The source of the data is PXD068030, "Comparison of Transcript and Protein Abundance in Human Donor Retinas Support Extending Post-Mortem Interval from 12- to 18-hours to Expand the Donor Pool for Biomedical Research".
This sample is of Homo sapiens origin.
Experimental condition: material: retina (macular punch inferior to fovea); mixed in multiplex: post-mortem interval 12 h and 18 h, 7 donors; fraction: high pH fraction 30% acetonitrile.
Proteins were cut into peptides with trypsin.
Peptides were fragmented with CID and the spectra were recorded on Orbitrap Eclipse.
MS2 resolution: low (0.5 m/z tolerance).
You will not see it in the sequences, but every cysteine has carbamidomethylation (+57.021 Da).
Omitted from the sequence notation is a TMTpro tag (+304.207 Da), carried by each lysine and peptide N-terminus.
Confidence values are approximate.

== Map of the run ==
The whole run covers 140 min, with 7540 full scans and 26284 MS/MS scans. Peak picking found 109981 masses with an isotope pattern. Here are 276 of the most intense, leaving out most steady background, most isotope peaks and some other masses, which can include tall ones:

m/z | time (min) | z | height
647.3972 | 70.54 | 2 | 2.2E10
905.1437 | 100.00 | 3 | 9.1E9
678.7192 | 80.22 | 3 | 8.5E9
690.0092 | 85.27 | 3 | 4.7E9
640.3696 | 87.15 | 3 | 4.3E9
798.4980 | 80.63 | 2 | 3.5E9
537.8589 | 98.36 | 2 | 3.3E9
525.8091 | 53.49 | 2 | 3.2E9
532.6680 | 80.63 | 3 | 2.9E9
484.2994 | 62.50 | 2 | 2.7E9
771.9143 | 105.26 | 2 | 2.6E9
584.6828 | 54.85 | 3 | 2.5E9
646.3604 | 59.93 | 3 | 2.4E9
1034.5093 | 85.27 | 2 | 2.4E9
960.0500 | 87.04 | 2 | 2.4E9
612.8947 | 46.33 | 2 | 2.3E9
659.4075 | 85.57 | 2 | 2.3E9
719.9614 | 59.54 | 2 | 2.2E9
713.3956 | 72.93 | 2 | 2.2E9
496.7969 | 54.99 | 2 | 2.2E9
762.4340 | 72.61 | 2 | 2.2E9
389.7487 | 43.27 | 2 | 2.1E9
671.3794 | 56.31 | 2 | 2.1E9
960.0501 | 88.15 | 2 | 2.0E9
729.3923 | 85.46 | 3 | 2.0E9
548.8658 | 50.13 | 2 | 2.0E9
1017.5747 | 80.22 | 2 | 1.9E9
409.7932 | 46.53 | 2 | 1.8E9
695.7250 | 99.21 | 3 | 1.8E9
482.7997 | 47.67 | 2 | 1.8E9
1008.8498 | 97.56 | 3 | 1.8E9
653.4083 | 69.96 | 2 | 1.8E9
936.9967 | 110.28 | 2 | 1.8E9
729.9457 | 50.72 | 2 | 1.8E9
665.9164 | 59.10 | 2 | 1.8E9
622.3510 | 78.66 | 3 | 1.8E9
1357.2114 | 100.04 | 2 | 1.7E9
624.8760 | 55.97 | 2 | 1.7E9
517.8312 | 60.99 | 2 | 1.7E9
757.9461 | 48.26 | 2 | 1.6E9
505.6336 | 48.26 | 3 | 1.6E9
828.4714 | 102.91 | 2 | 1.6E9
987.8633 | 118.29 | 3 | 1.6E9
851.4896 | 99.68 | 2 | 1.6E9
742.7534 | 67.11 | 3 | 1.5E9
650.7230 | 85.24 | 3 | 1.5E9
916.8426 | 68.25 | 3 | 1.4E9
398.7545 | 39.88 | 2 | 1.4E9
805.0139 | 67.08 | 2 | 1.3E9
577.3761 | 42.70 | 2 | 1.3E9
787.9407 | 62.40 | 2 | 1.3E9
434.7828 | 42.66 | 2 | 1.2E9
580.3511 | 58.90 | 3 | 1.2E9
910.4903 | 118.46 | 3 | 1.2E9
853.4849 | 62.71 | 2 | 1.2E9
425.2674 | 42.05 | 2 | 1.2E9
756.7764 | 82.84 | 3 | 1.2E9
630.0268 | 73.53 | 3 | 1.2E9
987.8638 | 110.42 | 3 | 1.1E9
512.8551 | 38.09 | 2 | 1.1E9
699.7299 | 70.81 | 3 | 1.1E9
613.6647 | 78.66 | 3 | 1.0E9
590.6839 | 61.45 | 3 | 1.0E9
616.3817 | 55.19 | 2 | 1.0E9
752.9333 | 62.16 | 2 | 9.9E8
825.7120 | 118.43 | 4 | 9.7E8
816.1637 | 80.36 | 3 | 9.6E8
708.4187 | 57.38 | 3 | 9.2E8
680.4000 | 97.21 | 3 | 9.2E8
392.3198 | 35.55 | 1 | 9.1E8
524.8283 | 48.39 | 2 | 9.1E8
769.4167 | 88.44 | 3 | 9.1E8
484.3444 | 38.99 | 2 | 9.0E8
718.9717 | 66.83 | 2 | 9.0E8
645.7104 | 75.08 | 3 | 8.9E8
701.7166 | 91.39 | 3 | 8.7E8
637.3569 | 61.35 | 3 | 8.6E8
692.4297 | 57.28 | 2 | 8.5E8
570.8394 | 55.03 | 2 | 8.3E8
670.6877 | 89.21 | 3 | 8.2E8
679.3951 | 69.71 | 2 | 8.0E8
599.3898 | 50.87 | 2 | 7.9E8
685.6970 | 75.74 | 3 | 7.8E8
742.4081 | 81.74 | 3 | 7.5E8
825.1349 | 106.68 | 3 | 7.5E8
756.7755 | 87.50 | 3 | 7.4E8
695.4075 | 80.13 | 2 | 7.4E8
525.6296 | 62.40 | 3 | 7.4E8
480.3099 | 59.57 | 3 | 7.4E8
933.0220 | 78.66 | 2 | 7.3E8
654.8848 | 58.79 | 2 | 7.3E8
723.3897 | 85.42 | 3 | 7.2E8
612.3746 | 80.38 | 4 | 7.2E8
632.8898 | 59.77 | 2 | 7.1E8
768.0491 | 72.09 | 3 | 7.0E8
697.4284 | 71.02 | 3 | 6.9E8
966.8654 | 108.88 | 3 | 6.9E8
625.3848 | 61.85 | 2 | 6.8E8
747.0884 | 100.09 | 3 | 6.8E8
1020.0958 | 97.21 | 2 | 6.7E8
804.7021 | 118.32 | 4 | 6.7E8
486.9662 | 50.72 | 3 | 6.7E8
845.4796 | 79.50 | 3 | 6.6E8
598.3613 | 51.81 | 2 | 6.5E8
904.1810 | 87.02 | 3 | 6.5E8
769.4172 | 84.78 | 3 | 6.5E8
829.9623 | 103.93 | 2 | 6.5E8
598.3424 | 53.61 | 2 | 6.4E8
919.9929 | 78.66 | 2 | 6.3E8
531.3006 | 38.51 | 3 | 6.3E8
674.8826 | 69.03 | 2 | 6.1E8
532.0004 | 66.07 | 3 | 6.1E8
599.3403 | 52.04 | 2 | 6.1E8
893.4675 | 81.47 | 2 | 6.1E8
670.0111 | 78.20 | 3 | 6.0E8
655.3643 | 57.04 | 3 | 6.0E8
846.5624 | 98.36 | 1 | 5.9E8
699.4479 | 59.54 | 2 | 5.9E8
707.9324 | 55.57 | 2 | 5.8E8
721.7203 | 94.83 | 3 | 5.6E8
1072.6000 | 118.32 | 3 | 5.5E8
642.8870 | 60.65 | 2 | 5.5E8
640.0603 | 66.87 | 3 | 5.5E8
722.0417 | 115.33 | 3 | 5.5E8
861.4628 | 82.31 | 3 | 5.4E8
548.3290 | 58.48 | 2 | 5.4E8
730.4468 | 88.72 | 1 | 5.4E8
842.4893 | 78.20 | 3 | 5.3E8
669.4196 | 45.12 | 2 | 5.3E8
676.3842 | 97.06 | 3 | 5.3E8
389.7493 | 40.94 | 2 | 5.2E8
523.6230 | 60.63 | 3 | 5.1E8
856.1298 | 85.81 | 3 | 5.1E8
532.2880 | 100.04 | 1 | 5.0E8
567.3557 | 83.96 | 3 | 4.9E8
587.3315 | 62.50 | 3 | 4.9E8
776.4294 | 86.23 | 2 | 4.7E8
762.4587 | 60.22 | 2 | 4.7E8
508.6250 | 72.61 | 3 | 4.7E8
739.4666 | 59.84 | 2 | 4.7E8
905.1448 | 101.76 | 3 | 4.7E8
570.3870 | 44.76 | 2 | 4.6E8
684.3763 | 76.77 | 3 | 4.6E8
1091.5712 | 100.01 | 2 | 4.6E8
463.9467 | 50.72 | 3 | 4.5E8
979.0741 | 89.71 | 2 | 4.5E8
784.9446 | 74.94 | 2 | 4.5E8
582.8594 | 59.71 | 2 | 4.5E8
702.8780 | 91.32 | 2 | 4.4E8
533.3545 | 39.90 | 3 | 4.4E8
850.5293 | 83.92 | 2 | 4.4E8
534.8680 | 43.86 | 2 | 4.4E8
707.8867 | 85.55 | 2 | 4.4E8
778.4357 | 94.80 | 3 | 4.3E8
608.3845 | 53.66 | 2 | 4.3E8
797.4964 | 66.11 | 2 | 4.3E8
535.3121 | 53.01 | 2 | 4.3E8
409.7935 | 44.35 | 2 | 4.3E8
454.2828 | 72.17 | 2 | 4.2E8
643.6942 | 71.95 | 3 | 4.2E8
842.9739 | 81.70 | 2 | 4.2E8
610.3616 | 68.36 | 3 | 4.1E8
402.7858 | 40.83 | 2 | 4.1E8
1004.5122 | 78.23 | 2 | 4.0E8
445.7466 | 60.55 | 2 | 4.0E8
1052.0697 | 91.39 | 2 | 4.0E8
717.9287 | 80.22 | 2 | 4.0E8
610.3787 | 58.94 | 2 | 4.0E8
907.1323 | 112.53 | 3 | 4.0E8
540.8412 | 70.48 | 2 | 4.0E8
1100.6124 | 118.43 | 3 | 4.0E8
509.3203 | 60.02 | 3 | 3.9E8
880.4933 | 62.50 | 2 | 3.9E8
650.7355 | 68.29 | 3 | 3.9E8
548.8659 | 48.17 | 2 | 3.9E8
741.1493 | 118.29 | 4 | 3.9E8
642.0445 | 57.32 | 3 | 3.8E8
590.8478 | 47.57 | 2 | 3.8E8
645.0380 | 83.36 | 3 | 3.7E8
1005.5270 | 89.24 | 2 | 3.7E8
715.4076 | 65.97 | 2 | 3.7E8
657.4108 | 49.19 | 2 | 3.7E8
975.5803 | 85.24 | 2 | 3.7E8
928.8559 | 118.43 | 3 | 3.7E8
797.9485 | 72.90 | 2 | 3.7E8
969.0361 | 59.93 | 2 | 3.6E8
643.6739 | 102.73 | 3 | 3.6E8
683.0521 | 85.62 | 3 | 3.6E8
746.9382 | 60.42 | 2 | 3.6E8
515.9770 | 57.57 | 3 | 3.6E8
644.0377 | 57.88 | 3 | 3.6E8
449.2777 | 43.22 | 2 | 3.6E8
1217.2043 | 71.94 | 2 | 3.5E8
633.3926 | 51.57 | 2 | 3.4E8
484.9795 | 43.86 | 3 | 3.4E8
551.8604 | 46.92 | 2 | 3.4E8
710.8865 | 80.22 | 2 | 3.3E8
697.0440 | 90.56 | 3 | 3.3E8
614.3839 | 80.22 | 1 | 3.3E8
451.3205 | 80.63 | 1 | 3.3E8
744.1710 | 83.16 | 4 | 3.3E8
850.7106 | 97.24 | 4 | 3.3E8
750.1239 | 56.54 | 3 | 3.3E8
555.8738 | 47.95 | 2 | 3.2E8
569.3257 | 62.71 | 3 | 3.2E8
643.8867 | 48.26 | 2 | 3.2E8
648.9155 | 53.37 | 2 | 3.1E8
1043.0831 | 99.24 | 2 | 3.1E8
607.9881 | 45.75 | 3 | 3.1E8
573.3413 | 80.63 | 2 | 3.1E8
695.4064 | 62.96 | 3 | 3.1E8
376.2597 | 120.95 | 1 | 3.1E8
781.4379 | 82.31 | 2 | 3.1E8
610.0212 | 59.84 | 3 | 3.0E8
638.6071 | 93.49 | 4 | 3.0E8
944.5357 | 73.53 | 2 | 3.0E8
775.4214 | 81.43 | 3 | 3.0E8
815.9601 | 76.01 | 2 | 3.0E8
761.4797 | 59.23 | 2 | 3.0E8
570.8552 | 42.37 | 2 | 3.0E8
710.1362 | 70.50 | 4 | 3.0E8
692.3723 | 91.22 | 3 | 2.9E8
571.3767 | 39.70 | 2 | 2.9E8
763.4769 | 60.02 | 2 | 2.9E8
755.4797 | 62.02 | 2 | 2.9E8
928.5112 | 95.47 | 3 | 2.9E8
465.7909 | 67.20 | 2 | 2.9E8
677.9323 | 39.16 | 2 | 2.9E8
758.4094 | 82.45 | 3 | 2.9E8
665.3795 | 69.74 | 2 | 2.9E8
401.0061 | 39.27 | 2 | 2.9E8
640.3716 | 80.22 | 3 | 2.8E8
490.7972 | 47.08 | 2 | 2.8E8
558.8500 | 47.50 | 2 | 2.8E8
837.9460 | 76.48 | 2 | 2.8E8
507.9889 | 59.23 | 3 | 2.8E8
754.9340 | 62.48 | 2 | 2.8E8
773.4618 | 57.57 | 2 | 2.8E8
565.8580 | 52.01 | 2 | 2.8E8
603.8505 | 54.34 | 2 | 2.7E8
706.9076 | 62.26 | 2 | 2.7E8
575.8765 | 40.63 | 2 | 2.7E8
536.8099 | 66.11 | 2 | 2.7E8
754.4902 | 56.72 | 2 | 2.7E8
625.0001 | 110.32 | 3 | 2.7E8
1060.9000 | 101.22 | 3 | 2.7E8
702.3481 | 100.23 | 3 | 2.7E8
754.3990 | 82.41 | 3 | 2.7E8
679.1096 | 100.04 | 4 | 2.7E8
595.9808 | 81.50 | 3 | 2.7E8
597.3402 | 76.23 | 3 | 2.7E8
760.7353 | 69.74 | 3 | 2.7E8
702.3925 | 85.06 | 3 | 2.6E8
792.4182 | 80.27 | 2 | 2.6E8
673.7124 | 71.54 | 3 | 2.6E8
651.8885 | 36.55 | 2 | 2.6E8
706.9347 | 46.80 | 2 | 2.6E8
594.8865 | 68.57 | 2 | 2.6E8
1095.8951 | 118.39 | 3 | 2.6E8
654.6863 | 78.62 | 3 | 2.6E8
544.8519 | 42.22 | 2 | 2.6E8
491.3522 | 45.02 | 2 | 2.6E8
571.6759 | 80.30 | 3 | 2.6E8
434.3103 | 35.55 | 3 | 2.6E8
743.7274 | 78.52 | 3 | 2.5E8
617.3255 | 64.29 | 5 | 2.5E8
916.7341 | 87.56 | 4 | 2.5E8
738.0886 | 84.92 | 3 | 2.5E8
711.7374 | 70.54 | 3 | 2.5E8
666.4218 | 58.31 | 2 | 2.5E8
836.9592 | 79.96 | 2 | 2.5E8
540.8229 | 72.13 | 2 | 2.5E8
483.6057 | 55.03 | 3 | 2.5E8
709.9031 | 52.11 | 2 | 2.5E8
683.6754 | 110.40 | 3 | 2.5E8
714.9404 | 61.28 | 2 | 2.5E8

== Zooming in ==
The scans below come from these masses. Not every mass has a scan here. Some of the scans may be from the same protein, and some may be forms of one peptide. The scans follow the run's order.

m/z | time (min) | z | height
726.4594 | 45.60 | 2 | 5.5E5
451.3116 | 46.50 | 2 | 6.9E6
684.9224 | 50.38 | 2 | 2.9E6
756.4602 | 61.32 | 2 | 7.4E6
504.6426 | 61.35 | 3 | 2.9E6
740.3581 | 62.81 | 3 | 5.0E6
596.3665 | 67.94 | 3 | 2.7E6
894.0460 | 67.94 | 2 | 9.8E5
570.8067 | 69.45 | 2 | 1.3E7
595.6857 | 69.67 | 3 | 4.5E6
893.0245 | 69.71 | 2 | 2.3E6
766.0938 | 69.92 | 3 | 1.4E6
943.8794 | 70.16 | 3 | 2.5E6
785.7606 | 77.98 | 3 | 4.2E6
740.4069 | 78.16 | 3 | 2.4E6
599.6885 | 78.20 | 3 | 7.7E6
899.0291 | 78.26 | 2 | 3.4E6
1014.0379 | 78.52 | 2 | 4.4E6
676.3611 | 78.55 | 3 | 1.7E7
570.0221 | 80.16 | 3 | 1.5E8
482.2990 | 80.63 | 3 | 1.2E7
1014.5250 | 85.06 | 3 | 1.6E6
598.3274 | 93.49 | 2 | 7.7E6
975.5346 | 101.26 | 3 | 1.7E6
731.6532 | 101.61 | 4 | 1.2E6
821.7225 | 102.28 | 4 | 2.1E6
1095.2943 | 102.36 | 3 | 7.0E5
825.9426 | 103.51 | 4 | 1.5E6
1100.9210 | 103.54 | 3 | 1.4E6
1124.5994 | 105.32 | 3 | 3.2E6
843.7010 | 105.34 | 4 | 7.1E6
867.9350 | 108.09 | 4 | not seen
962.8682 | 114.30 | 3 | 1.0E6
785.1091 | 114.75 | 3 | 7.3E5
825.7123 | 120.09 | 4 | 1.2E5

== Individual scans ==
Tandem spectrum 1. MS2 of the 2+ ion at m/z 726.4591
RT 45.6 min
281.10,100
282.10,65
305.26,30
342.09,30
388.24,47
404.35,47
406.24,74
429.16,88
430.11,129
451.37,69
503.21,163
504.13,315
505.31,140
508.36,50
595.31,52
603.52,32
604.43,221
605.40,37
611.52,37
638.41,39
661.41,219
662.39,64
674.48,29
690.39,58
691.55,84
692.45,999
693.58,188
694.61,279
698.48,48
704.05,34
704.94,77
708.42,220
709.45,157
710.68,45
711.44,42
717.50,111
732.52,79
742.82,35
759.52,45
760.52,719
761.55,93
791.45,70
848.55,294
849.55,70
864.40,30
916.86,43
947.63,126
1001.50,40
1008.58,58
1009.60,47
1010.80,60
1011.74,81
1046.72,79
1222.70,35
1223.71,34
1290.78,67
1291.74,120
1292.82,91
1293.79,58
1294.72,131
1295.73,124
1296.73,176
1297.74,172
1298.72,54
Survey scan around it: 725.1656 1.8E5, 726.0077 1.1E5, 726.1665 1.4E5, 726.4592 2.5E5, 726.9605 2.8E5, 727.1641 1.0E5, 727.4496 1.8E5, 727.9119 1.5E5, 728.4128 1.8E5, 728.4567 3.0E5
Match: TVVGVPSGK (confidence 0.99)
From: Zinc finger C2HC domain-containing protein 1A (ZC2HC1A, Q96GY0)
Interpreted peaks: y1 (451.37), y2 (508.36), y3 (595.31), y4 (692.45), y5 (791.45), y6 (848.55), y7 (947.63), y8 (1046.72), b1 (406.24), b2 (505.31), b3 (604.43), b4 (661.41), b5 (760.52), b8 (1001.50), y4-H2O (674.48), a5 (732.52), precursor-H2O(2+) (717.50), b3+i (605.40), b4+i (662.39), y4+i (693.58), b5+i (761.55), y6+i (849.55)

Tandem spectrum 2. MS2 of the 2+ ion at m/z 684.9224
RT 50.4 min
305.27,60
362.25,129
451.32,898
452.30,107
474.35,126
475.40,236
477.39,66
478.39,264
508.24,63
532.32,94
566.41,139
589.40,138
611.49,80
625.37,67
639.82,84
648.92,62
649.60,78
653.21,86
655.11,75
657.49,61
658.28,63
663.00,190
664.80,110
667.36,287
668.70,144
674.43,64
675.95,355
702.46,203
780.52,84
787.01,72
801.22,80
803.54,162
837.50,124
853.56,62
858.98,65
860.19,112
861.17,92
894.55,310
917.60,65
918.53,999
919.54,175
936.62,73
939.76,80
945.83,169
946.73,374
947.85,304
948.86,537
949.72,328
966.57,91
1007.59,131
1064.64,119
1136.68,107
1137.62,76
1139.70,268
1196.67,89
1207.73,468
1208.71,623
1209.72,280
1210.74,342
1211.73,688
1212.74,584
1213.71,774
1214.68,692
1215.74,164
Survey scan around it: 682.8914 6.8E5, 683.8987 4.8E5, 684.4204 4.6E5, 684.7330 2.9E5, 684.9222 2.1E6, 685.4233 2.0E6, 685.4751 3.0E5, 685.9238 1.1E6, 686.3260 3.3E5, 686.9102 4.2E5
Match: GLGGLTDK (confidence 0.99)
From: Purine nucleoside phosphorylase (PNP, P00491)
Interpreted peaks: y1 (451.32), y2 (566.41), y3 (667.36), y4 (780.52), y5 (837.50), y6 (894.55), y7 (1007.59), b1 (362.25), b2 (475.40), b3 (532.32), b4 (589.40), b5 (702.46), b6 (803.54), b7 (918.53), a5 (674.43), precursor-H2O(2+) (675.95), y1+i (452.30), b7+i (919.54)

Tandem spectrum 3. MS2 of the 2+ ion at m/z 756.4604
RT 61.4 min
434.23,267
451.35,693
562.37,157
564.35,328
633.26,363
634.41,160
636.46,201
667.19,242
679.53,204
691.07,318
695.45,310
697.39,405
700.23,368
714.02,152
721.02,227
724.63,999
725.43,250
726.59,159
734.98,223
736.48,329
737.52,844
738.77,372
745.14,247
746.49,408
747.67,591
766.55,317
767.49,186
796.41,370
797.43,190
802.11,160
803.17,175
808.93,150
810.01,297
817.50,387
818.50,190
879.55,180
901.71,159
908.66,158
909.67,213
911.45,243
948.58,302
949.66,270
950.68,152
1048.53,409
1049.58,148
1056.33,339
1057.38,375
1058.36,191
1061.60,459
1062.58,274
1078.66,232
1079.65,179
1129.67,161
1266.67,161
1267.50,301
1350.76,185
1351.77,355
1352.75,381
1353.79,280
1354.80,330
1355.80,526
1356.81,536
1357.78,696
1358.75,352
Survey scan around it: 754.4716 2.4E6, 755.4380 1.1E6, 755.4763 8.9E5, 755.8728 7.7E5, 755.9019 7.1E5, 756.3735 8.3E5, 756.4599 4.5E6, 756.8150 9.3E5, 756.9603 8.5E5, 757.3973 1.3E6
Match: EQAIAMLK (confidence 0.99)
From: Tensin-3 (TNS3, Q68CZ2)
Interpreted peaks: y1 (451.35), y2 (564.35), y3 (695.45), y4 (766.55), y5 (879.55), y7 (1078.66), b1 (434.23), b2 (562.37), b3 (633.26), b4 (746.49), b5 (817.50), b6 (948.58), b7 (1061.60), precursor-H2O(2+) (747.67), b3+i (634.41), y4+i (767.49), b5+i (818.50), b7+i (1062.58), y7+i (1079.65)

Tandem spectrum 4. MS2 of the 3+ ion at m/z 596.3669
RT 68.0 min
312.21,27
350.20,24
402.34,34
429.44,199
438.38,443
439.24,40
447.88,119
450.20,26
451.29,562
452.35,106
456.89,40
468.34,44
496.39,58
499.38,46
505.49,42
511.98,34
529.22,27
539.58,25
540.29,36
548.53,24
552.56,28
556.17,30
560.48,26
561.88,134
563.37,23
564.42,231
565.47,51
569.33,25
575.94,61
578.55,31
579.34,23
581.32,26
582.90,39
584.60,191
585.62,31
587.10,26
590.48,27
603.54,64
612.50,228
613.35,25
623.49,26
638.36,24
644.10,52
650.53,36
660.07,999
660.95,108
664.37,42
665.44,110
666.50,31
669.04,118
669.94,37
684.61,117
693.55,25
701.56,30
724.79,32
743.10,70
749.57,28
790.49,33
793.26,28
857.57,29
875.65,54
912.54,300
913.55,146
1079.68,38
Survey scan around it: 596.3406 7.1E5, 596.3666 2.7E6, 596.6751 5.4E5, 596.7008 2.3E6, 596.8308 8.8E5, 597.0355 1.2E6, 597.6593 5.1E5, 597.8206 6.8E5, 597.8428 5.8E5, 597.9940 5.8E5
Match: YIETTPLTIK (confidence 0.99)
From: Zinc finger protein 638 (ZNF638, Q14966)
Interpreted peaks: y1 (451.29), y2 (564.42), y3 (665.44), y5 (875.65), y5(2+) (438.38), b1 (468.34), b2 (581.32), b5 (912.54), b7(2+) (561.88), b8(2+) (612.50), b9(2+) (669.04), y5-H2O(2+) (429.44), b2-H2O (563.37), b5-H2O(2+) (447.88), b9-H2O(2+) (660.07), y1+i (452.35), y2+i (565.47), y3+i (666.50), b5+i (913.55)

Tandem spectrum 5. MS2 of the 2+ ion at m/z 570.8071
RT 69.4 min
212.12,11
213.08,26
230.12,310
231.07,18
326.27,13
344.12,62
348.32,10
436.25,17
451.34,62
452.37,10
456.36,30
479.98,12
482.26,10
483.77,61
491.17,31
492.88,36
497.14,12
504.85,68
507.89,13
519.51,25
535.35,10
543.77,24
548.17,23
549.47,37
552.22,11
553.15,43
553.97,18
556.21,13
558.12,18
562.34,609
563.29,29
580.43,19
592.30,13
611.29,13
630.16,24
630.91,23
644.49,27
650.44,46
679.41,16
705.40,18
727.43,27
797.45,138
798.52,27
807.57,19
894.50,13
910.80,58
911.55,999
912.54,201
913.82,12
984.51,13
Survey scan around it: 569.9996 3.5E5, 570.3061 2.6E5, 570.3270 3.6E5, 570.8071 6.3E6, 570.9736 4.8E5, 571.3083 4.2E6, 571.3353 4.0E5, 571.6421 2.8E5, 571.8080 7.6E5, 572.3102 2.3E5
Match: MLTFNPN (confidence 0.99)
From: Mitogen-activated protein kinase 3 (MAPK3, P27361)
Interpreted peaks: y2 (230.12), y3 (344.12), y4 (491.17), b2 (549.47), b3 (650.44), b4 (797.45), b5 (911.55), y2-NH3 (213.08), b4+i (798.52), b5+i (912.54)

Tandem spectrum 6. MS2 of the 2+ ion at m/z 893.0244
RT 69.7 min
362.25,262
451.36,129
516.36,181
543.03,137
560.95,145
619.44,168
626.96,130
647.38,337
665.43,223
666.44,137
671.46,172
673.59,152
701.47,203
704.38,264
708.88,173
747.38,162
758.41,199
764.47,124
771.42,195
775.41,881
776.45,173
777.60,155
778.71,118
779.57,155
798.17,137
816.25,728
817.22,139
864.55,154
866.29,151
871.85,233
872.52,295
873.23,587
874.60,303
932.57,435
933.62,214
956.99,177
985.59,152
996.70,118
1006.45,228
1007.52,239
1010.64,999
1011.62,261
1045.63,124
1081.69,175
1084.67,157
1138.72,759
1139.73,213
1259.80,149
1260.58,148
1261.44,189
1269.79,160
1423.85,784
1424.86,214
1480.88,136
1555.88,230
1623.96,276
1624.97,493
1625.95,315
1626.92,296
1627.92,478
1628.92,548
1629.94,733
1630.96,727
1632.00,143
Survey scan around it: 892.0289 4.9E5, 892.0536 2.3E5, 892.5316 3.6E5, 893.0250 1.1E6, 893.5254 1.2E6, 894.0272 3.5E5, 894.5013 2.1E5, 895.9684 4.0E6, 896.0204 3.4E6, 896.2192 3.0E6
Match: GPGMGAPLVSVAVVAR (confidence 0.99)
From: tRNA N6-adenosine threonylcarbamoyltransferase (OSGEP, Q9NPF4)
Interpreted peaks: y7 (701.47), y10 (1010.64), y11 (1081.69), y12 (1138.72), y13 (1269.79), y15 (1423.85), b1 (362.25), b3 (516.36), b4 (647.38), b5 (704.38), b6 (775.41), b7 (872.52), b8 (985.59), b9 (1084.67), b6-NH3 (758.41), a4 (619.44), a6 (747.38), b6+i (776.45), y10+i (1011.62), y12+i (1139.73), y15+i (1424.86)

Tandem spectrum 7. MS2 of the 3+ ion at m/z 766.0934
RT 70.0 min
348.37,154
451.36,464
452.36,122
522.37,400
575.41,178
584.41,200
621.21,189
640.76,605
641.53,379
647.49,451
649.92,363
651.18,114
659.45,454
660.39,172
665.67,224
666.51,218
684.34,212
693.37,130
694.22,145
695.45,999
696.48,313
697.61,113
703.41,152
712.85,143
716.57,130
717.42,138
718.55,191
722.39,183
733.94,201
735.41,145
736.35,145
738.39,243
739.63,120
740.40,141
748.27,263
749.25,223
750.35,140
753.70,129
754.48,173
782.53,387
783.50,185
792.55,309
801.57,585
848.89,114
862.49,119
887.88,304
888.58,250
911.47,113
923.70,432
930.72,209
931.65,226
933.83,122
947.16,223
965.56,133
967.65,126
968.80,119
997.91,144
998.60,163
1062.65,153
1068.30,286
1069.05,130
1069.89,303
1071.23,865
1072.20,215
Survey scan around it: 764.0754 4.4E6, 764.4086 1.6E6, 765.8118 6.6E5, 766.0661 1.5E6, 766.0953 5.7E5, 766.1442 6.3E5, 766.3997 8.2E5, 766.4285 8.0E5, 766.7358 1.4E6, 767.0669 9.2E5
Match: VGLFEDTNLCAIHAK (confidence 0.50)
From: Histone H3.3 (H3-3A, P84243) (or a close relative), if the peptide is right
Interpreted peaks: y1 (451.36), y2 (522.37), y3 (659.45), y14(2+) (947.16), b6 (965.56), b9(2+) (647.49), b13(2+) (887.88), b14(2+) (923.70), b4-H2O (703.41), b10-H2O(2+) (718.55), y1+i (452.36), y3+i (660.39)

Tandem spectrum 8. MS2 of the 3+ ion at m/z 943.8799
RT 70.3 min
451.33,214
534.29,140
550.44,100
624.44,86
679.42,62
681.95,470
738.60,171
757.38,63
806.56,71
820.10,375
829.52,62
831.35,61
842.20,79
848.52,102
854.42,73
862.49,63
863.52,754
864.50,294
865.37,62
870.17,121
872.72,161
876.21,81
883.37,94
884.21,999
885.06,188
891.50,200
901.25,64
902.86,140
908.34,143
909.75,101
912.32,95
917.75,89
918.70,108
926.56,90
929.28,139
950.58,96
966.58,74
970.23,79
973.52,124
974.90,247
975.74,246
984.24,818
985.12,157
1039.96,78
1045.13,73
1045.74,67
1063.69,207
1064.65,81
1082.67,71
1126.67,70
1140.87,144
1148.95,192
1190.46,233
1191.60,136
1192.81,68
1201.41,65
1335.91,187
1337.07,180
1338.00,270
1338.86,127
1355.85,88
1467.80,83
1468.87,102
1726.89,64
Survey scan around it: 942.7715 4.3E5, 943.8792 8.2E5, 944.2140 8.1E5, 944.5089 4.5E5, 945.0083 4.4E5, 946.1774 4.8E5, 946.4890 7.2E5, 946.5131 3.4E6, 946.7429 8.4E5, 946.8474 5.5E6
Match: GGDKPALDLYQLSPSEVK (confidence 0.99)
From: Phosphorylase b kinase regulatory subunit beta (PHKB, Q93100)
Interpreted peaks: y1 (451.33), y2 (550.44), y3 (679.42), y5 (863.52), y6 (950.58), y10 (1467.80), y12(2+) (848.52), y15(2+) (1148.95), b3 (534.29), b4 (966.58), b7(2+) (624.44), b8(2+) (681.95), b9(2+) (738.60), b10(2+) (820.10), b13(2+) (984.24), b16(2+) (1140.87), b17(2+) (1190.46), b11(2+) or y13(2+) (884.21), y7 or b5 (1063.69), y5+i (864.50)

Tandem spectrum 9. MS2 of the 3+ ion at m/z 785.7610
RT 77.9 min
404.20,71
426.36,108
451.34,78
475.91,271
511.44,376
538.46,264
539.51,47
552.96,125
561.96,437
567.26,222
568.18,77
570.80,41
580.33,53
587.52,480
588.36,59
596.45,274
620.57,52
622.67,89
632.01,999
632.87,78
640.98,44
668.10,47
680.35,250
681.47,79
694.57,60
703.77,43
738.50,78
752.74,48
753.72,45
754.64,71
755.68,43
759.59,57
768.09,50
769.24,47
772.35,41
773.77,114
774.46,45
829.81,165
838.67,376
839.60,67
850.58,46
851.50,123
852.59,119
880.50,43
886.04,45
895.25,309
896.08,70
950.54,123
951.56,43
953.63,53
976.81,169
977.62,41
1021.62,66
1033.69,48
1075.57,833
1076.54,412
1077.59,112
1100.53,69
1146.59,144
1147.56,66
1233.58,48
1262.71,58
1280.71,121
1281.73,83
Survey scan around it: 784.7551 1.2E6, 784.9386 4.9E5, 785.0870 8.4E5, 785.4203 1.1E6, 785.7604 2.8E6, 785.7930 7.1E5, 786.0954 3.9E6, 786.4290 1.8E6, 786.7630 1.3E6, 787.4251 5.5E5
Match: TNAFLVATSAPQAVLYNDR (confidence 0.99)
From: cGMP-inhibited 3',5'-cyclic phosphodiesterase 3A (PDE3A, Q14432)
Interpreted peaks: y3 (404.20), y4 (567.26), y5 (680.35), y7 (850.58), y9 (1075.57), y9(2+) (538.46), y10 (1146.59), y11 (1233.58), b4 (738.50), b5 (851.50), b6 (950.54), b6(2+) (475.91), b7 (1021.62), b7(2+) (511.44), b8(2+) (561.96), b10 (1280.71), b10(2+) (640.98), b14(2+) (838.67), b15(2+) (895.25), b16(2+) (976.81), b17(2+) (1033.69), b9-H2O(2+) (596.45), b10-H2O (1262.71), b10-H2O(2+) (632.01), b15-H2O(2+) (886.04), y4+i (568.18), y5+i (681.47), b6+i (951.56), y9+i (1076.54), y10+i (1147.56), b10+i (1281.73)

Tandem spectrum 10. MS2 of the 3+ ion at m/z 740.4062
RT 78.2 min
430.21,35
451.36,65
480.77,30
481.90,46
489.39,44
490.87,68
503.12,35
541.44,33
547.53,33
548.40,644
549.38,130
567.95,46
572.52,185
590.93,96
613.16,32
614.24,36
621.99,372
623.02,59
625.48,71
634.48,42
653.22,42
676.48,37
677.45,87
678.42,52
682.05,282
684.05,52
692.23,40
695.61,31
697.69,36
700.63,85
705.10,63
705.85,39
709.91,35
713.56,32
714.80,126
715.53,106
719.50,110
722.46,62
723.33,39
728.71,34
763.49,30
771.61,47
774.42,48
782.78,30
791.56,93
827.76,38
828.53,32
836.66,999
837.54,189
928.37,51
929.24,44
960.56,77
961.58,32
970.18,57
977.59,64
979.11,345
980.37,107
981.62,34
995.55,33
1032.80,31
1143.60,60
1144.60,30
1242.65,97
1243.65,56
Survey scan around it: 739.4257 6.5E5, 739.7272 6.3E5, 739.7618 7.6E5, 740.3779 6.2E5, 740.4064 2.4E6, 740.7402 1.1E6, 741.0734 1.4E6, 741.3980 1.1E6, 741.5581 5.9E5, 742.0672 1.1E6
Match: GFQETLYVWNEPK (confidence 0.99)
From: Endosome/lysosome-associated apoptosis and autophagy regulator family member 2 (ELAPOR2, A8MWY0)
Interpreted peaks: y1 (451.36), y2 (548.40), y3 (677.45), y4 (791.56), y5 (977.59), b6(2+) (490.87), b7 (1143.60), b7(2+) (572.52), b8 (1242.65), b8(2+) (621.99), b9(2+) (714.80), b11(2+) (836.66), y4-NH3 (774.42), y5-NH3 (960.56), y2+i (549.38), y5-NH3+i (961.58), b7+i (1144.60), b8+i (1243.65)

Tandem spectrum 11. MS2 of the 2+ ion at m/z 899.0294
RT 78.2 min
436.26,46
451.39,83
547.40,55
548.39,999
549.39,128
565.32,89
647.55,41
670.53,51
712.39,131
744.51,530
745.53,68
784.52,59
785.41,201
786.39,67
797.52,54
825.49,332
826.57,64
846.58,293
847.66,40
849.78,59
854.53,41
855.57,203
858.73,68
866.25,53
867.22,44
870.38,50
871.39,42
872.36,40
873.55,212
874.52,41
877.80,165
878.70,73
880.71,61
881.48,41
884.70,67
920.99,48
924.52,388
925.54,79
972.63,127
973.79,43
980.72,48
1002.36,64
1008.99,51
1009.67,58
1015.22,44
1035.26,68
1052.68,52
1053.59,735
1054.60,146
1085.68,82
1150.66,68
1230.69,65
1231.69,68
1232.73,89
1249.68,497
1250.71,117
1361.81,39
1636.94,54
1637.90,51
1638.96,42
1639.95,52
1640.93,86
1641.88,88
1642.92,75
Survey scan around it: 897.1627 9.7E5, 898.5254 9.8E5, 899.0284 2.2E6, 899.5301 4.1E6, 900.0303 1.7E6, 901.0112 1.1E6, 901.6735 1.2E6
Match: MEFLVEPVPK (confidence 0.99)
From: Cytosolic endo-beta-N-acetylglucosaminidase (ENGASE, Q8NFI3)
Interpreted peaks: y1 (451.39), y2 (548.39), y3 (647.55), y4 (744.51), y5 (873.55), y6 (972.63), y7 (1085.68), y8 (1232.73), y9 (1361.81), b1 (436.26), b2 (565.32), b3 (712.39), b4 (825.49), b5 (924.52), b6 (1053.59), b7 (1150.66), b8 (1249.68), y5-H2O (855.57), b2-H2O (547.40), b8-H2O (1231.69), a4 (797.52), y2+i (549.39), y4+i (745.53), b4+i (826.57), y5+i (874.52), b5+i (925.54), y6+i (973.79), b6+i (1054.60), b8+i (1250.71)

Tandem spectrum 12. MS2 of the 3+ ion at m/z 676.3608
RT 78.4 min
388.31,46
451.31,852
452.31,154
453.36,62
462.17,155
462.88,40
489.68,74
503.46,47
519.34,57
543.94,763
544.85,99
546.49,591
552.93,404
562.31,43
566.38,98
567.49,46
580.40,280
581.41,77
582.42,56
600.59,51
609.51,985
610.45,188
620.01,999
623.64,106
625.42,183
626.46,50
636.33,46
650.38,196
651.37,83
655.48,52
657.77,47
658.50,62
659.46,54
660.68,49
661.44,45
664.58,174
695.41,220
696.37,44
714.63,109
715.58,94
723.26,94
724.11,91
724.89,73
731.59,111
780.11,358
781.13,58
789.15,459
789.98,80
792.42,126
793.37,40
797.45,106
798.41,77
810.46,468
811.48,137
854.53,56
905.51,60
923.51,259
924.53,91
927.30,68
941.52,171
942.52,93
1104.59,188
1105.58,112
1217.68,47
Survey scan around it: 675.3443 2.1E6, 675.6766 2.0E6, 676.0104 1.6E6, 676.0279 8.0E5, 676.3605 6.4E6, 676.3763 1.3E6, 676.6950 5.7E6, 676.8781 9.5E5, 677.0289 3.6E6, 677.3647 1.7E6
Match: TLMFGSYLDDEK (confidence 0.99)
From: Alpha-1-acid glycoprotein 2 (ORM2, P19652)
Interpreted peaks: y1 (451.31), y2 (580.40), y3 (695.41), y4 (810.46), y5 (923.51), y6(2+) (543.94), b2 (519.34), b3 (650.38), b4 (797.45), b5 (854.53), b6 (941.52), b7 (1104.59), b7(2+) (552.93), b8 (1217.68), b8(2+) (609.51), b11(2+) (789.15), y2-H2O (562.31), y4-H2O (792.42), y5-H2O (905.51), b11-H2O(2+) (780.11), b6-H2O(2+) or y5(2+) (462.17), y1+i (452.31), y2+i (581.41), b3+i (651.37), y3+i (696.37), y5+i (924.53), b6+i (942.52), b7+i (1105.58)

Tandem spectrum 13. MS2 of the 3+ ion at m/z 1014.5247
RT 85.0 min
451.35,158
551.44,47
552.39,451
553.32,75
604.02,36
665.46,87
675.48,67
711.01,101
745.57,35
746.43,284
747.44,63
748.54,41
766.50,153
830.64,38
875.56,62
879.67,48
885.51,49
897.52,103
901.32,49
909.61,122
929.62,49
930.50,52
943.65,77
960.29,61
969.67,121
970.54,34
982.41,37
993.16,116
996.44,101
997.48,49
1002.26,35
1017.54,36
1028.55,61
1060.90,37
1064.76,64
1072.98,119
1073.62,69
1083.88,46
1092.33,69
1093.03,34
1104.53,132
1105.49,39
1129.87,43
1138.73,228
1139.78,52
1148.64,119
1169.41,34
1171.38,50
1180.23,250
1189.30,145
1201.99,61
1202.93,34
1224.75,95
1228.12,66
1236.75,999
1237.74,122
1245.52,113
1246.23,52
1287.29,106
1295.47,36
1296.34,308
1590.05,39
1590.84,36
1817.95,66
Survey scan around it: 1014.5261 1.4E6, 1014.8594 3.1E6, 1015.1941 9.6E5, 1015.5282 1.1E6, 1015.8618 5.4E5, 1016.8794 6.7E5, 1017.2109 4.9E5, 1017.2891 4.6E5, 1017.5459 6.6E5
Match: LQEAPSSSPDSWNNPVMMTLTK (confidence 0.99)
From: cGMP-inhibited 3',5'-cyclic phosphodiesterase 3A (PDE3A, Q14432)
Interpreted peaks: y1 (451.35), y2 (552.39), y3 (665.46), y4 (766.50), y5 (897.52), y6 (1028.55), y8 (1224.75), y14(2+) (969.67), y18(2+) (1148.64), b3 (675.48), b4 (746.43), b6 (930.50), b7 (1017.54), b8 (1104.53), b14 (1817.95), b14(2+) (909.61), b17(2+) (1072.98), b18(2+) (1138.73), b19(2+) (1189.30), b20(2+) (1245.52), b21(2+) (1296.34), b19-H2O(2+) (1180.23), b20-H2O(2+) (1236.75), b21-H2O(2+) (1287.29), y2+i (553.32), b4+i (747.44), b8+i (1105.49)

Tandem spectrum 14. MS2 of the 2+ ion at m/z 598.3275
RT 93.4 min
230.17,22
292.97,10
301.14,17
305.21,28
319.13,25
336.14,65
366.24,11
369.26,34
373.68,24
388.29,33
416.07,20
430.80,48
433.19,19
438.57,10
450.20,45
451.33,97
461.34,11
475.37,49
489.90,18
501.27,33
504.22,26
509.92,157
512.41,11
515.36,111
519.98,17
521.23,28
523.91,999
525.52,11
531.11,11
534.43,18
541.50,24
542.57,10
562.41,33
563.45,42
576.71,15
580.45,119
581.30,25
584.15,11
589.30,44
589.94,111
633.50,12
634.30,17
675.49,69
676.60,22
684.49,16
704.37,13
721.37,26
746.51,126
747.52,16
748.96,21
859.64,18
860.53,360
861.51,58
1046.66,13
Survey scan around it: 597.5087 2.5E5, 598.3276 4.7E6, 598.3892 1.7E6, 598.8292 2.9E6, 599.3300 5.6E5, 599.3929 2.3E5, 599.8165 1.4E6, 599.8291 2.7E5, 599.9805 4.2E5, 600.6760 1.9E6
Match: GISLANWM (confidence 0.99)
From: Lysozyme C (LYZ, P61626)
Interpreted peaks: y2 (336.14), y3 (450.20), y4 (521.23), y6 (721.37), b2 (475.37), b3 (562.41), b4 (675.49), b5 (746.51), b6 (860.53), b7 (1046.66), y2-NH3 (319.13), y4-NH3 (504.22), b4+i (676.60), b5+i (747.52), b6+i (861.51)

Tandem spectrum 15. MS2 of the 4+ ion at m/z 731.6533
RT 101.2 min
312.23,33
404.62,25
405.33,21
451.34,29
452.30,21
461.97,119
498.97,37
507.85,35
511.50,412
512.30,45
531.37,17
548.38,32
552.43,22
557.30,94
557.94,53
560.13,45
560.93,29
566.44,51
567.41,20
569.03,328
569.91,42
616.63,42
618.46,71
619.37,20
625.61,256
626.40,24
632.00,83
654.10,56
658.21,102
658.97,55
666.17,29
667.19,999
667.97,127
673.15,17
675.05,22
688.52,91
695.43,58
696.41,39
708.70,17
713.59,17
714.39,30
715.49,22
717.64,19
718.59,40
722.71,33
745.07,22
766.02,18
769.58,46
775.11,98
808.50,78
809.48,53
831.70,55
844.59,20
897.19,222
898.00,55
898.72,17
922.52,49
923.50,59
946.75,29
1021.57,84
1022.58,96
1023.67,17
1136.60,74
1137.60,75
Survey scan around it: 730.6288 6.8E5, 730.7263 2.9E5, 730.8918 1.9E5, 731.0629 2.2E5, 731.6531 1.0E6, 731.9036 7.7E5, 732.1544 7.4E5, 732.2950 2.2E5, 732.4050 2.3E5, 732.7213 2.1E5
Match: LISPESTVMLLEAQAATGGIIDPHR (confidence 0.90)
From: Desmoplakin (DSP, P15924)
Interpreted peaks: y2 (312.23), y14(2+) (718.59), y15(2+) (775.11), y16(2+) (831.70), y17(2+) (897.19), y18(2+) (946.75), b2 (531.37), b5 (844.59), y18-H2O(3+) (625.61), b17-H2O(2+) (1021.57)

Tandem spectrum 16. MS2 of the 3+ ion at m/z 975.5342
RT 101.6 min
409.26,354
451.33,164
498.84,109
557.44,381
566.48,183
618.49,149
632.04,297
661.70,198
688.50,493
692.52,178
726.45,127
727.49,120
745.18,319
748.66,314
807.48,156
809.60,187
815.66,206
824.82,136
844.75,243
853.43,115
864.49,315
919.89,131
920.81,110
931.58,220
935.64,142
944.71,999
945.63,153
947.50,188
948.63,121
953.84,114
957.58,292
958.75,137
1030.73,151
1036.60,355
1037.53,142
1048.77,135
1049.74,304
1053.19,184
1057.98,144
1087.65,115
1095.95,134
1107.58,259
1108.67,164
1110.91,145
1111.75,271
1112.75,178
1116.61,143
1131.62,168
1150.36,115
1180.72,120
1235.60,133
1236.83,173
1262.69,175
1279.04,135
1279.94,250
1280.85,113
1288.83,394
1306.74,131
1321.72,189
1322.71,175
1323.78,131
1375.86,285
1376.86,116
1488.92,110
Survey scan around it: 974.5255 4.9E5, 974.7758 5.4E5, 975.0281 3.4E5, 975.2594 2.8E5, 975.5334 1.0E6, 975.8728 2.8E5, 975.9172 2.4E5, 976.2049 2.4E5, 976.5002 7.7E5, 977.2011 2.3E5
Match: LISPESTVMLLEAQAATGGIIDPHR with an M+1 precursor (confidence 0.99)
From: Desmoplakin (DSP, P15924)
Interpreted peaks: y3 (409.26), y7 (807.48), y8 (864.49), y10 (1036.60), y11 (1107.58), y12 (1235.60), y13 (1306.74), b6 (931.58), b8 (1131.62), b9 (1262.69), b11 (1488.92), b11(2+) (745.18), b12(2+) (809.60), b15(2+) (944.71), b17(2+) (1030.73), b19(2+) (1087.65), y9-H2O (947.50), b15-H2O(2+) (935.64), b3 or y12(2+) (618.49), y9-H2O+i (948.63), y10+i (1037.53), y11+i (1108.67)

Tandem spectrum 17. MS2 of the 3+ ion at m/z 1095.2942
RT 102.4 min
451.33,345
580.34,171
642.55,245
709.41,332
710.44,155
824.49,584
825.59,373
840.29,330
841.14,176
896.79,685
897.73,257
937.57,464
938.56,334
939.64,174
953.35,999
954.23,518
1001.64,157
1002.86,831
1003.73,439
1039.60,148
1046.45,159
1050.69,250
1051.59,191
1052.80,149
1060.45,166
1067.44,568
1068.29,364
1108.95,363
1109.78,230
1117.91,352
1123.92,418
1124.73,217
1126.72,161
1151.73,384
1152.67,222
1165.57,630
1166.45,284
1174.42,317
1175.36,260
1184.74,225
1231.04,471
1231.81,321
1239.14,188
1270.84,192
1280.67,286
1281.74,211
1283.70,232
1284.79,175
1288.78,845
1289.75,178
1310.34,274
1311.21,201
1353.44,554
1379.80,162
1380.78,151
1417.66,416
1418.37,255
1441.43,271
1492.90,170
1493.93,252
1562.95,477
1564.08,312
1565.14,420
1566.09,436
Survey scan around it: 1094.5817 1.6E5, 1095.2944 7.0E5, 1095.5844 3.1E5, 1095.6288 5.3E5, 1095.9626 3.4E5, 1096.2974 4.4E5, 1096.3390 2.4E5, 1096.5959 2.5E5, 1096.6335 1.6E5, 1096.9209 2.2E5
Match: VAESCKPGAGLLLVETLLDEEK (confidence 0.99)
From: Probable bifunctional dTTP/UTP pyrophosphatase/methyltransferase protein (ASMTL, O95671)
Interpreted peaks: y1 (451.33), y2 (580.34), y3 (709.41), y4 (824.49), y5 (937.57), y6 (1050.69), y7 (1151.73), y8 (1280.67), y9 (1379.80), y10 (1492.90), b6 (1283.70), b6(2+) (642.55), b11(2+) (840.29), b12(2+) (896.79), b13(2+) (953.35), b14(2+) (1002.86), b15(2+) (1067.44), b16(2+) (1117.91), b17(2+) (1174.42), b18(2+) (1231.04), b21(2+) (1417.66), y3+i (710.44), y4+i (825.59), y5+i (938.56), y6+i (1051.59), y7+i (1152.67), y8+i (1281.74), b6+i (1284.79)

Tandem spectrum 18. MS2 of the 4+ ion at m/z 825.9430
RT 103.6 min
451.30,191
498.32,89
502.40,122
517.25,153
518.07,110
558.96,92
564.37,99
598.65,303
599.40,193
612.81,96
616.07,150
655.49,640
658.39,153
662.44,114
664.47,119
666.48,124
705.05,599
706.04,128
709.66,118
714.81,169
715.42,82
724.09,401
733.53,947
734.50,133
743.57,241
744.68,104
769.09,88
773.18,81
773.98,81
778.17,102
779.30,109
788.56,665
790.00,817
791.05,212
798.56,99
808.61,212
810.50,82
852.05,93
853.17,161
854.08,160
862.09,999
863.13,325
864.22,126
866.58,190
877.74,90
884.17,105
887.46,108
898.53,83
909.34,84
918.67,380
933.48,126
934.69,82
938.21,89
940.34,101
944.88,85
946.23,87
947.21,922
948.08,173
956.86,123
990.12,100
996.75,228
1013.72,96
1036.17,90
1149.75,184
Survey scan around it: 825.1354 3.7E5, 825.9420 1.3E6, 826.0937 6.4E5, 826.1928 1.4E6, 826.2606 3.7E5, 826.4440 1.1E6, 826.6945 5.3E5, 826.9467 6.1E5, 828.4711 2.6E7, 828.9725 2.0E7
Match: LQEASEAYLVGLFEDTNLCAIHAK (confidence 0.99)
From: Histone H3.3 (H3-3A, P84243) (or a close relative)
Interpreted peaks: y1 (451.30), y10(2+) (724.09), y11(2+) (788.56), y12(2+) (862.09), y13(2+) (918.67), y14(2+) (947.21), y15(2+) (996.75), b9(2+) (655.49), b10(2+) (705.05), b11(2+) (733.53), b12(2+) (790.00), b16(2+) (1036.17), b18(2+) (1149.75), b3-NH3 (658.39)

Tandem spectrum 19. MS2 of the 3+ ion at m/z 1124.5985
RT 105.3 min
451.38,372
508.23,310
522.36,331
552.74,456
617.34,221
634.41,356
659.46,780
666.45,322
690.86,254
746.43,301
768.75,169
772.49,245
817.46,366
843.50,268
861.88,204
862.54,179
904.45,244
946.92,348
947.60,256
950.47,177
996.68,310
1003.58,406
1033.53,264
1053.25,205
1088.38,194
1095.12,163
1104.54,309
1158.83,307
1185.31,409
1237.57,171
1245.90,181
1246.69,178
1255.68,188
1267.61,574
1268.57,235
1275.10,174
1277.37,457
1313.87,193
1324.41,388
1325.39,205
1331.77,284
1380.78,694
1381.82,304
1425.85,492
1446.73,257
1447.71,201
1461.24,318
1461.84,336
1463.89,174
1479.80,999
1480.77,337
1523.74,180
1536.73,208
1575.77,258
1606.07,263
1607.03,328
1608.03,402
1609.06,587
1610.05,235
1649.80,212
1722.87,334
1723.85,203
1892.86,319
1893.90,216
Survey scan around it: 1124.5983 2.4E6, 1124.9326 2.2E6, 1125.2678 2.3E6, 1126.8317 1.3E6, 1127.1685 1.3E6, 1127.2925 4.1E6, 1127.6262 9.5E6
Compared with scan 18, this peptide measures about 71.03 Da heavier. Recurring here: that scan's y1, y12(2+), y14(2+) and y15(2+). Moved by the same mass, divided by the ion's charge: that scan's b9(2+) to 690.86 (b10(2+) here), b11(2+) to 768.75 (b12(2+) here), b18(2+) to 1185.31 (b19(2+) here).
Match: ALQEASEAYLVGLFEDTNLCAIHAK (confidence 0.99)
From: Histone H3.3 (H3-3A, P84243) (or a close relative)
Interpreted peaks: y1 (451.38), y2 (522.36), y3 (659.46), y4 (772.49), y5 (843.50), y6 (1003.58), y9 (1331.77), y9(2+) (666.45), y10 (1446.73), y11 (1575.77), y12 (1722.87), y12(2+) (861.88), y14 (1892.86), y14(2+) (946.92), y15(2+) (996.68), y16(2+) (1053.25), y21(2+) (1313.87), b3 (617.34), b4 (746.43), b5 (817.46), b6 (904.45), b7 (1033.53), b8 (1104.54), b9 (1267.61), b10 (1380.78), b10(2+) (690.86), b11 (1479.80), b12 (1536.73), b12(2+) (768.75), b13 (1649.80), b19(2+) (1185.31), b23(2+) (1425.85), b24(2+) (1461.24), b9+i (1268.57), b10+i (1381.82), y10+i (1447.71), b11+i (1480.77), y12+i (1723.85), y14+i (1893.90)

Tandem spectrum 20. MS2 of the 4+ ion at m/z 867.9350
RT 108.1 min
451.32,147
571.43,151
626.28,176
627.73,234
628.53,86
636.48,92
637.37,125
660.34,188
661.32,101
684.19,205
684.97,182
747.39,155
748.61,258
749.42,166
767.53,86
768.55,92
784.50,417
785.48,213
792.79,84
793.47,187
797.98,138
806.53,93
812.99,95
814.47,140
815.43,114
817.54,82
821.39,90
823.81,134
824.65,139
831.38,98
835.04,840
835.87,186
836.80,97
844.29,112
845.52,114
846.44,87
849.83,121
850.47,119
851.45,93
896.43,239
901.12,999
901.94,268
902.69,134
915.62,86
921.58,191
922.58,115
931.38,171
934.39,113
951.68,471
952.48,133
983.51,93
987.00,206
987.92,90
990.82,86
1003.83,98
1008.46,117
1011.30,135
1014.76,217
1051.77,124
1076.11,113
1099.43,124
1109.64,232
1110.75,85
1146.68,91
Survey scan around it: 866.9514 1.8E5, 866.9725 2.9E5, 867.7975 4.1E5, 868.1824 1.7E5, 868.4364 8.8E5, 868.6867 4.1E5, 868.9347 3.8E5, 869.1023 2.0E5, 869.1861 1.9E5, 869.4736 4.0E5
Match: MGMEAVM[Oxidation]ALLEATPDTPACVVTLSGNQSVR (confidence 0.30); alternatively M[Oxidation]GMEAVMALLEATPDTPACVVTLSGNQSVR (confidence 0.25); alternatively MGM[Oxidation]EAVMALLEATPDTPACVVTLSGNQSVR (confidence 0.10)
From: ATP-dependent 6-phosphofructokinase, liver type (PFKL, P17858), if the peptide is right
Interpreted peaks, taking the likeliest candidate: y6 (660.34), y7 (747.39), y17(2+) (901.12), y18(2+) (951.68), y19(2+) (987.00), y20(2+) (1051.77), b12(2+) (784.50), b13(2+) (835.04), y6+i (661.32)

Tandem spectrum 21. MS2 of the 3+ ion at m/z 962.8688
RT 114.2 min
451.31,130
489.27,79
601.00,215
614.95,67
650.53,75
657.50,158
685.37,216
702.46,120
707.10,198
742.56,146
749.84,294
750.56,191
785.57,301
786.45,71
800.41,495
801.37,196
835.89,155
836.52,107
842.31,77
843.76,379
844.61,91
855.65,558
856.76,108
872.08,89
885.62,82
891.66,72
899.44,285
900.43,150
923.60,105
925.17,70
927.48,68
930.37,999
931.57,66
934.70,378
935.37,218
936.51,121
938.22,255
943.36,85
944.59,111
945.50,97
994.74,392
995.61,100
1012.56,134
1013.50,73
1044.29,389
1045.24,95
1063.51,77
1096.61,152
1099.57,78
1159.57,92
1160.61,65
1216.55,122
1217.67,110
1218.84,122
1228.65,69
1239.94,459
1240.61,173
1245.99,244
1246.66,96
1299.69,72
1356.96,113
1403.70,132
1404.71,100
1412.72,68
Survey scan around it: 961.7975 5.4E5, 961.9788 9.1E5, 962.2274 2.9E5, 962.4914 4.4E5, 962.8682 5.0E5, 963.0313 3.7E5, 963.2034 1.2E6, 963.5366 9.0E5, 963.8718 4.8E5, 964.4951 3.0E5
Match: PGTALELLEAQAATGFIVDPVSNLR (confidence 0.90)
From: Desmoplakin (DSP, P15924)
Interpreted peaks: y4 (489.27), y6 (685.37), y7 (800.41), y8 (899.44), y9 (1012.56), y10 (1159.57), y11 (1216.55), b8 (1099.57), b9 (1228.65), b9(2+) (614.95), b10 (1299.69), b12(2+) (749.84), b13(2+) (785.57), b14(2+) (835.89), b16(2+) (938.22), b17(2+) (994.74), b18(2+) (1044.29), b24(2+) (1356.96), y17-H2O(2+) (885.62), b15-H2O(2+) (855.65), y7+i (801.37), y8+i (900.43), y9+i (1013.50), y10+i (1160.61), y11+i (1217.67)

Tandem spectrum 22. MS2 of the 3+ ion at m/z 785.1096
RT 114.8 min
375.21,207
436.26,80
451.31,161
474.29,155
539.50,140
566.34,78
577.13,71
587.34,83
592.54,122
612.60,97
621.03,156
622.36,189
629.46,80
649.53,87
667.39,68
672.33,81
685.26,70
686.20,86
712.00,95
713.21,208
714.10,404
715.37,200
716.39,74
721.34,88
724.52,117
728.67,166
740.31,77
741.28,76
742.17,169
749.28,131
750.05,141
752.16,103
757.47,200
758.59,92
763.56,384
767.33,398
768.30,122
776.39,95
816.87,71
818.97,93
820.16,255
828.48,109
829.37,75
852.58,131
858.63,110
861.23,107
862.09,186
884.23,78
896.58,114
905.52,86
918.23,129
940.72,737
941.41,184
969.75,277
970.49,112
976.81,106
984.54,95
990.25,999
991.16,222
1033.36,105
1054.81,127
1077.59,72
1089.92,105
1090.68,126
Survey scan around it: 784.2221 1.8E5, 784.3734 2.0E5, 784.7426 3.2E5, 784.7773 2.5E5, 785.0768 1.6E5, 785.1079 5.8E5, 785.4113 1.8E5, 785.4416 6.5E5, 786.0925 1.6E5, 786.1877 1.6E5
Match: LVVGGFEAYEGVLQLVEAR (confidence 0.90)
From: ATP-dependent 6-phosphofructokinase, liver type (PFKL, P17858)
Interpreted peaks: y3 (375.21), y4 (474.29), y5 (587.34), y6 (715.37), y7 (828.48), y9 (984.54), b8 (1077.59), b9(2+) (621.03), b10(2+) (685.26), b11(2+) (714.10), b12(2+) (763.56), b13(2+) (820.16), b14(2+) (884.23), b15(2+) (940.72), b16(2+) (990.25), b17(2+) (1054.81), y6+i (716.39), y7+i (829.37)

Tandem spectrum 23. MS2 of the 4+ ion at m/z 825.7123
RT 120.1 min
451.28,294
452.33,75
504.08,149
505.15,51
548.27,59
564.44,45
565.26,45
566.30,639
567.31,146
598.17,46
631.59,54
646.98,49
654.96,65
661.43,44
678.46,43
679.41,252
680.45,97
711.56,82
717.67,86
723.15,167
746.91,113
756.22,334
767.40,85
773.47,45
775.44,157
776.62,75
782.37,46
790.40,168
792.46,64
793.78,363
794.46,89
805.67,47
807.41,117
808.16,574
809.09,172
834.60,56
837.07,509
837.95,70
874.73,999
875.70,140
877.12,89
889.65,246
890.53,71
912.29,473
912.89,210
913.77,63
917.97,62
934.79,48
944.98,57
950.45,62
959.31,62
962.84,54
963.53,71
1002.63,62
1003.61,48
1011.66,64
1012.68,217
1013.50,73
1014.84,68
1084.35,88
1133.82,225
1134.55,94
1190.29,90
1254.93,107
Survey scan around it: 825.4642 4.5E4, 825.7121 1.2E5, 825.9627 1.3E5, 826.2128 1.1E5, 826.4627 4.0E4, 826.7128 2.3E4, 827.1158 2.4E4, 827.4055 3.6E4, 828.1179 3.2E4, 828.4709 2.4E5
Match: EKIEAELQDICNDVLELLDK (confidence 0.99)
From: 14-3-3 protein beta/alpha (YWHAB, P31946)
Interpreted peaks: y1 (451.28), y2 (566.30), y3 (679.41), y4 (792.46), b6(2+) (654.96), b7(2+) (711.56), b10(2+) (889.65), b13(2+) (1084.35), b15(2+) (1190.29), b16(2+) (1254.93), y2-H2O (548.27), y3-H2O (661.43), b8(2+) or y4-NH3 (775.44), y7 or b14(2+) (1133.82), y1+i (452.33), y2+i (567.31), y3+i (680.45)

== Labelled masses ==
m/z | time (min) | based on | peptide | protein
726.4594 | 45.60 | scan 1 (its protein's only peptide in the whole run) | TVVGVPSGK | ZC2HC1A (rests on one peptide)
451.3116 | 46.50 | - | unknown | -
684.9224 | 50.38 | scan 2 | GLGGLTDK | PNP
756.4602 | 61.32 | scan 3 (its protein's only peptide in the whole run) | EQAIAMLK | TNS3 (rests on one peptide)
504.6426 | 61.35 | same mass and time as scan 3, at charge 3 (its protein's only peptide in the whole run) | EQAIAMLK | TNS3 (rests on one peptide)
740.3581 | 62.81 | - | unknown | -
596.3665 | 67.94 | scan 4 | YIETTPLTIK | ZNF638
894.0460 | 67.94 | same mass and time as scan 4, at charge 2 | YIETTPLTIK | ZNF638
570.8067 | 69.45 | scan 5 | MLTFNPN | MAPK3
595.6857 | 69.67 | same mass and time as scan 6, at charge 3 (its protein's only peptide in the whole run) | GPGMGAPLVSVAVVAR | OSGEP (rests on one peptide)
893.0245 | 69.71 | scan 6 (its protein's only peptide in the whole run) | GPGMGAPLVSVAVVAR | OSGEP (rests on one peptide)
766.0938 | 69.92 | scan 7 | VGLFEDTNLCAIHAK (uncertain) | H3-3A (or a close relative), if the peptide is right
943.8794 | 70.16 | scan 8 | GGDKPALDLYQLSPSEVK | PHKB
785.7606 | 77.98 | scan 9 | TNAFLVATSAPQAVLYNDR | PDE3A
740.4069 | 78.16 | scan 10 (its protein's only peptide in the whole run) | GFQETLYVWNEPK | ELAPOR2 (rests on one peptide)
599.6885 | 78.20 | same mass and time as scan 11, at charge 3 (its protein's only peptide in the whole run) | MEFLVEPVPK | ENGASE (rests on one peptide)
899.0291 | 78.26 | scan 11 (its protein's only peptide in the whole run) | MEFLVEPVPK | ENGASE (rests on one peptide)
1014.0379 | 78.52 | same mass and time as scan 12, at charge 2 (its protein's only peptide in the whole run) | TLMFGSYLDDEK | ORM2 (rests on one peptide)
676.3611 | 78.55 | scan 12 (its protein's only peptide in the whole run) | TLMFGSYLDDEK | ORM2 (rests on one peptide)
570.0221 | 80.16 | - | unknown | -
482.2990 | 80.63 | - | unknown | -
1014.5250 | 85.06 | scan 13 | LQEAPSSSPDSWNNPVMMTLTK | PDE3A
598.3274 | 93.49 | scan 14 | GISLANWM | LYZ
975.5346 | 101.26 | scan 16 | LISPESTVMLLEAQAATGGIIDPHR with an M+1 precursor | DSP
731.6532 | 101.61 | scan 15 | LISPESTVMLLEAQAATGGIIDPHR | DSP
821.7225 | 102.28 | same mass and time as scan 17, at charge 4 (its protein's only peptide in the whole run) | VAESCKPGAGLLLVETLLDEEK | ASMTL (rests on one peptide)
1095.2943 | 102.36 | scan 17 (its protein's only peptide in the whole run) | VAESCKPGAGLLLVETLLDEEK | ASMTL (rests on one peptide)
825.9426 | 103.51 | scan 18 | LQEASEAYLVGLFEDTNLCAIHAK | H3-3A (or a close relative)
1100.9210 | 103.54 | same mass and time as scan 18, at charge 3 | LQEASEAYLVGLFEDTNLCAIHAK | H3-3A (or a close relative)
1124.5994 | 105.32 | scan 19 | ALQEASEAYLVGLFEDTNLCAIHAK | H3-3A (or a close relative)
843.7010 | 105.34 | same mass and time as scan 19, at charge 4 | ALQEASEAYLVGLFEDTNLCAIHAK | H3-3A (or a close relative)
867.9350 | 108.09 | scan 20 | MGMEAVM[Oxidation]ALLEATPDTPACVVTLSGNQSVR (only a guess) | PFKL, if the peptide is right
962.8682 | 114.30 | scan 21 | PGTALELLEAQAATGFIVDPVSNLR | DSP
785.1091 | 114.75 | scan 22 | LVVGGFEAYEGVLQLVEAR | PFKL
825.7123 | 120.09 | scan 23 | EKIEAELQDICNDVLELLDK | YWHAB

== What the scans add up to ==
- Scans 9 and 13: 2 peptides of cGMP-inhibited 3',5'-cyclic phosphodiesterase 3A (PDE3A, Q14432). These scans cover residues 468-489 and 844-862 of its 1141 residues.
- Scans 15, 16 and 21: 2 peptides of Desmoplakin (DSP, P15924). These scans cover residues 2039-2063 and 2285-2309 of its 2871 residues.
- Scans 18 and 19: 2 peptides of Histone H3.3 (H3-3A, P84243). These scans cover residues 92-116 of its 136 residues. Each could also come from a close relative. Scan 7 may belong here too.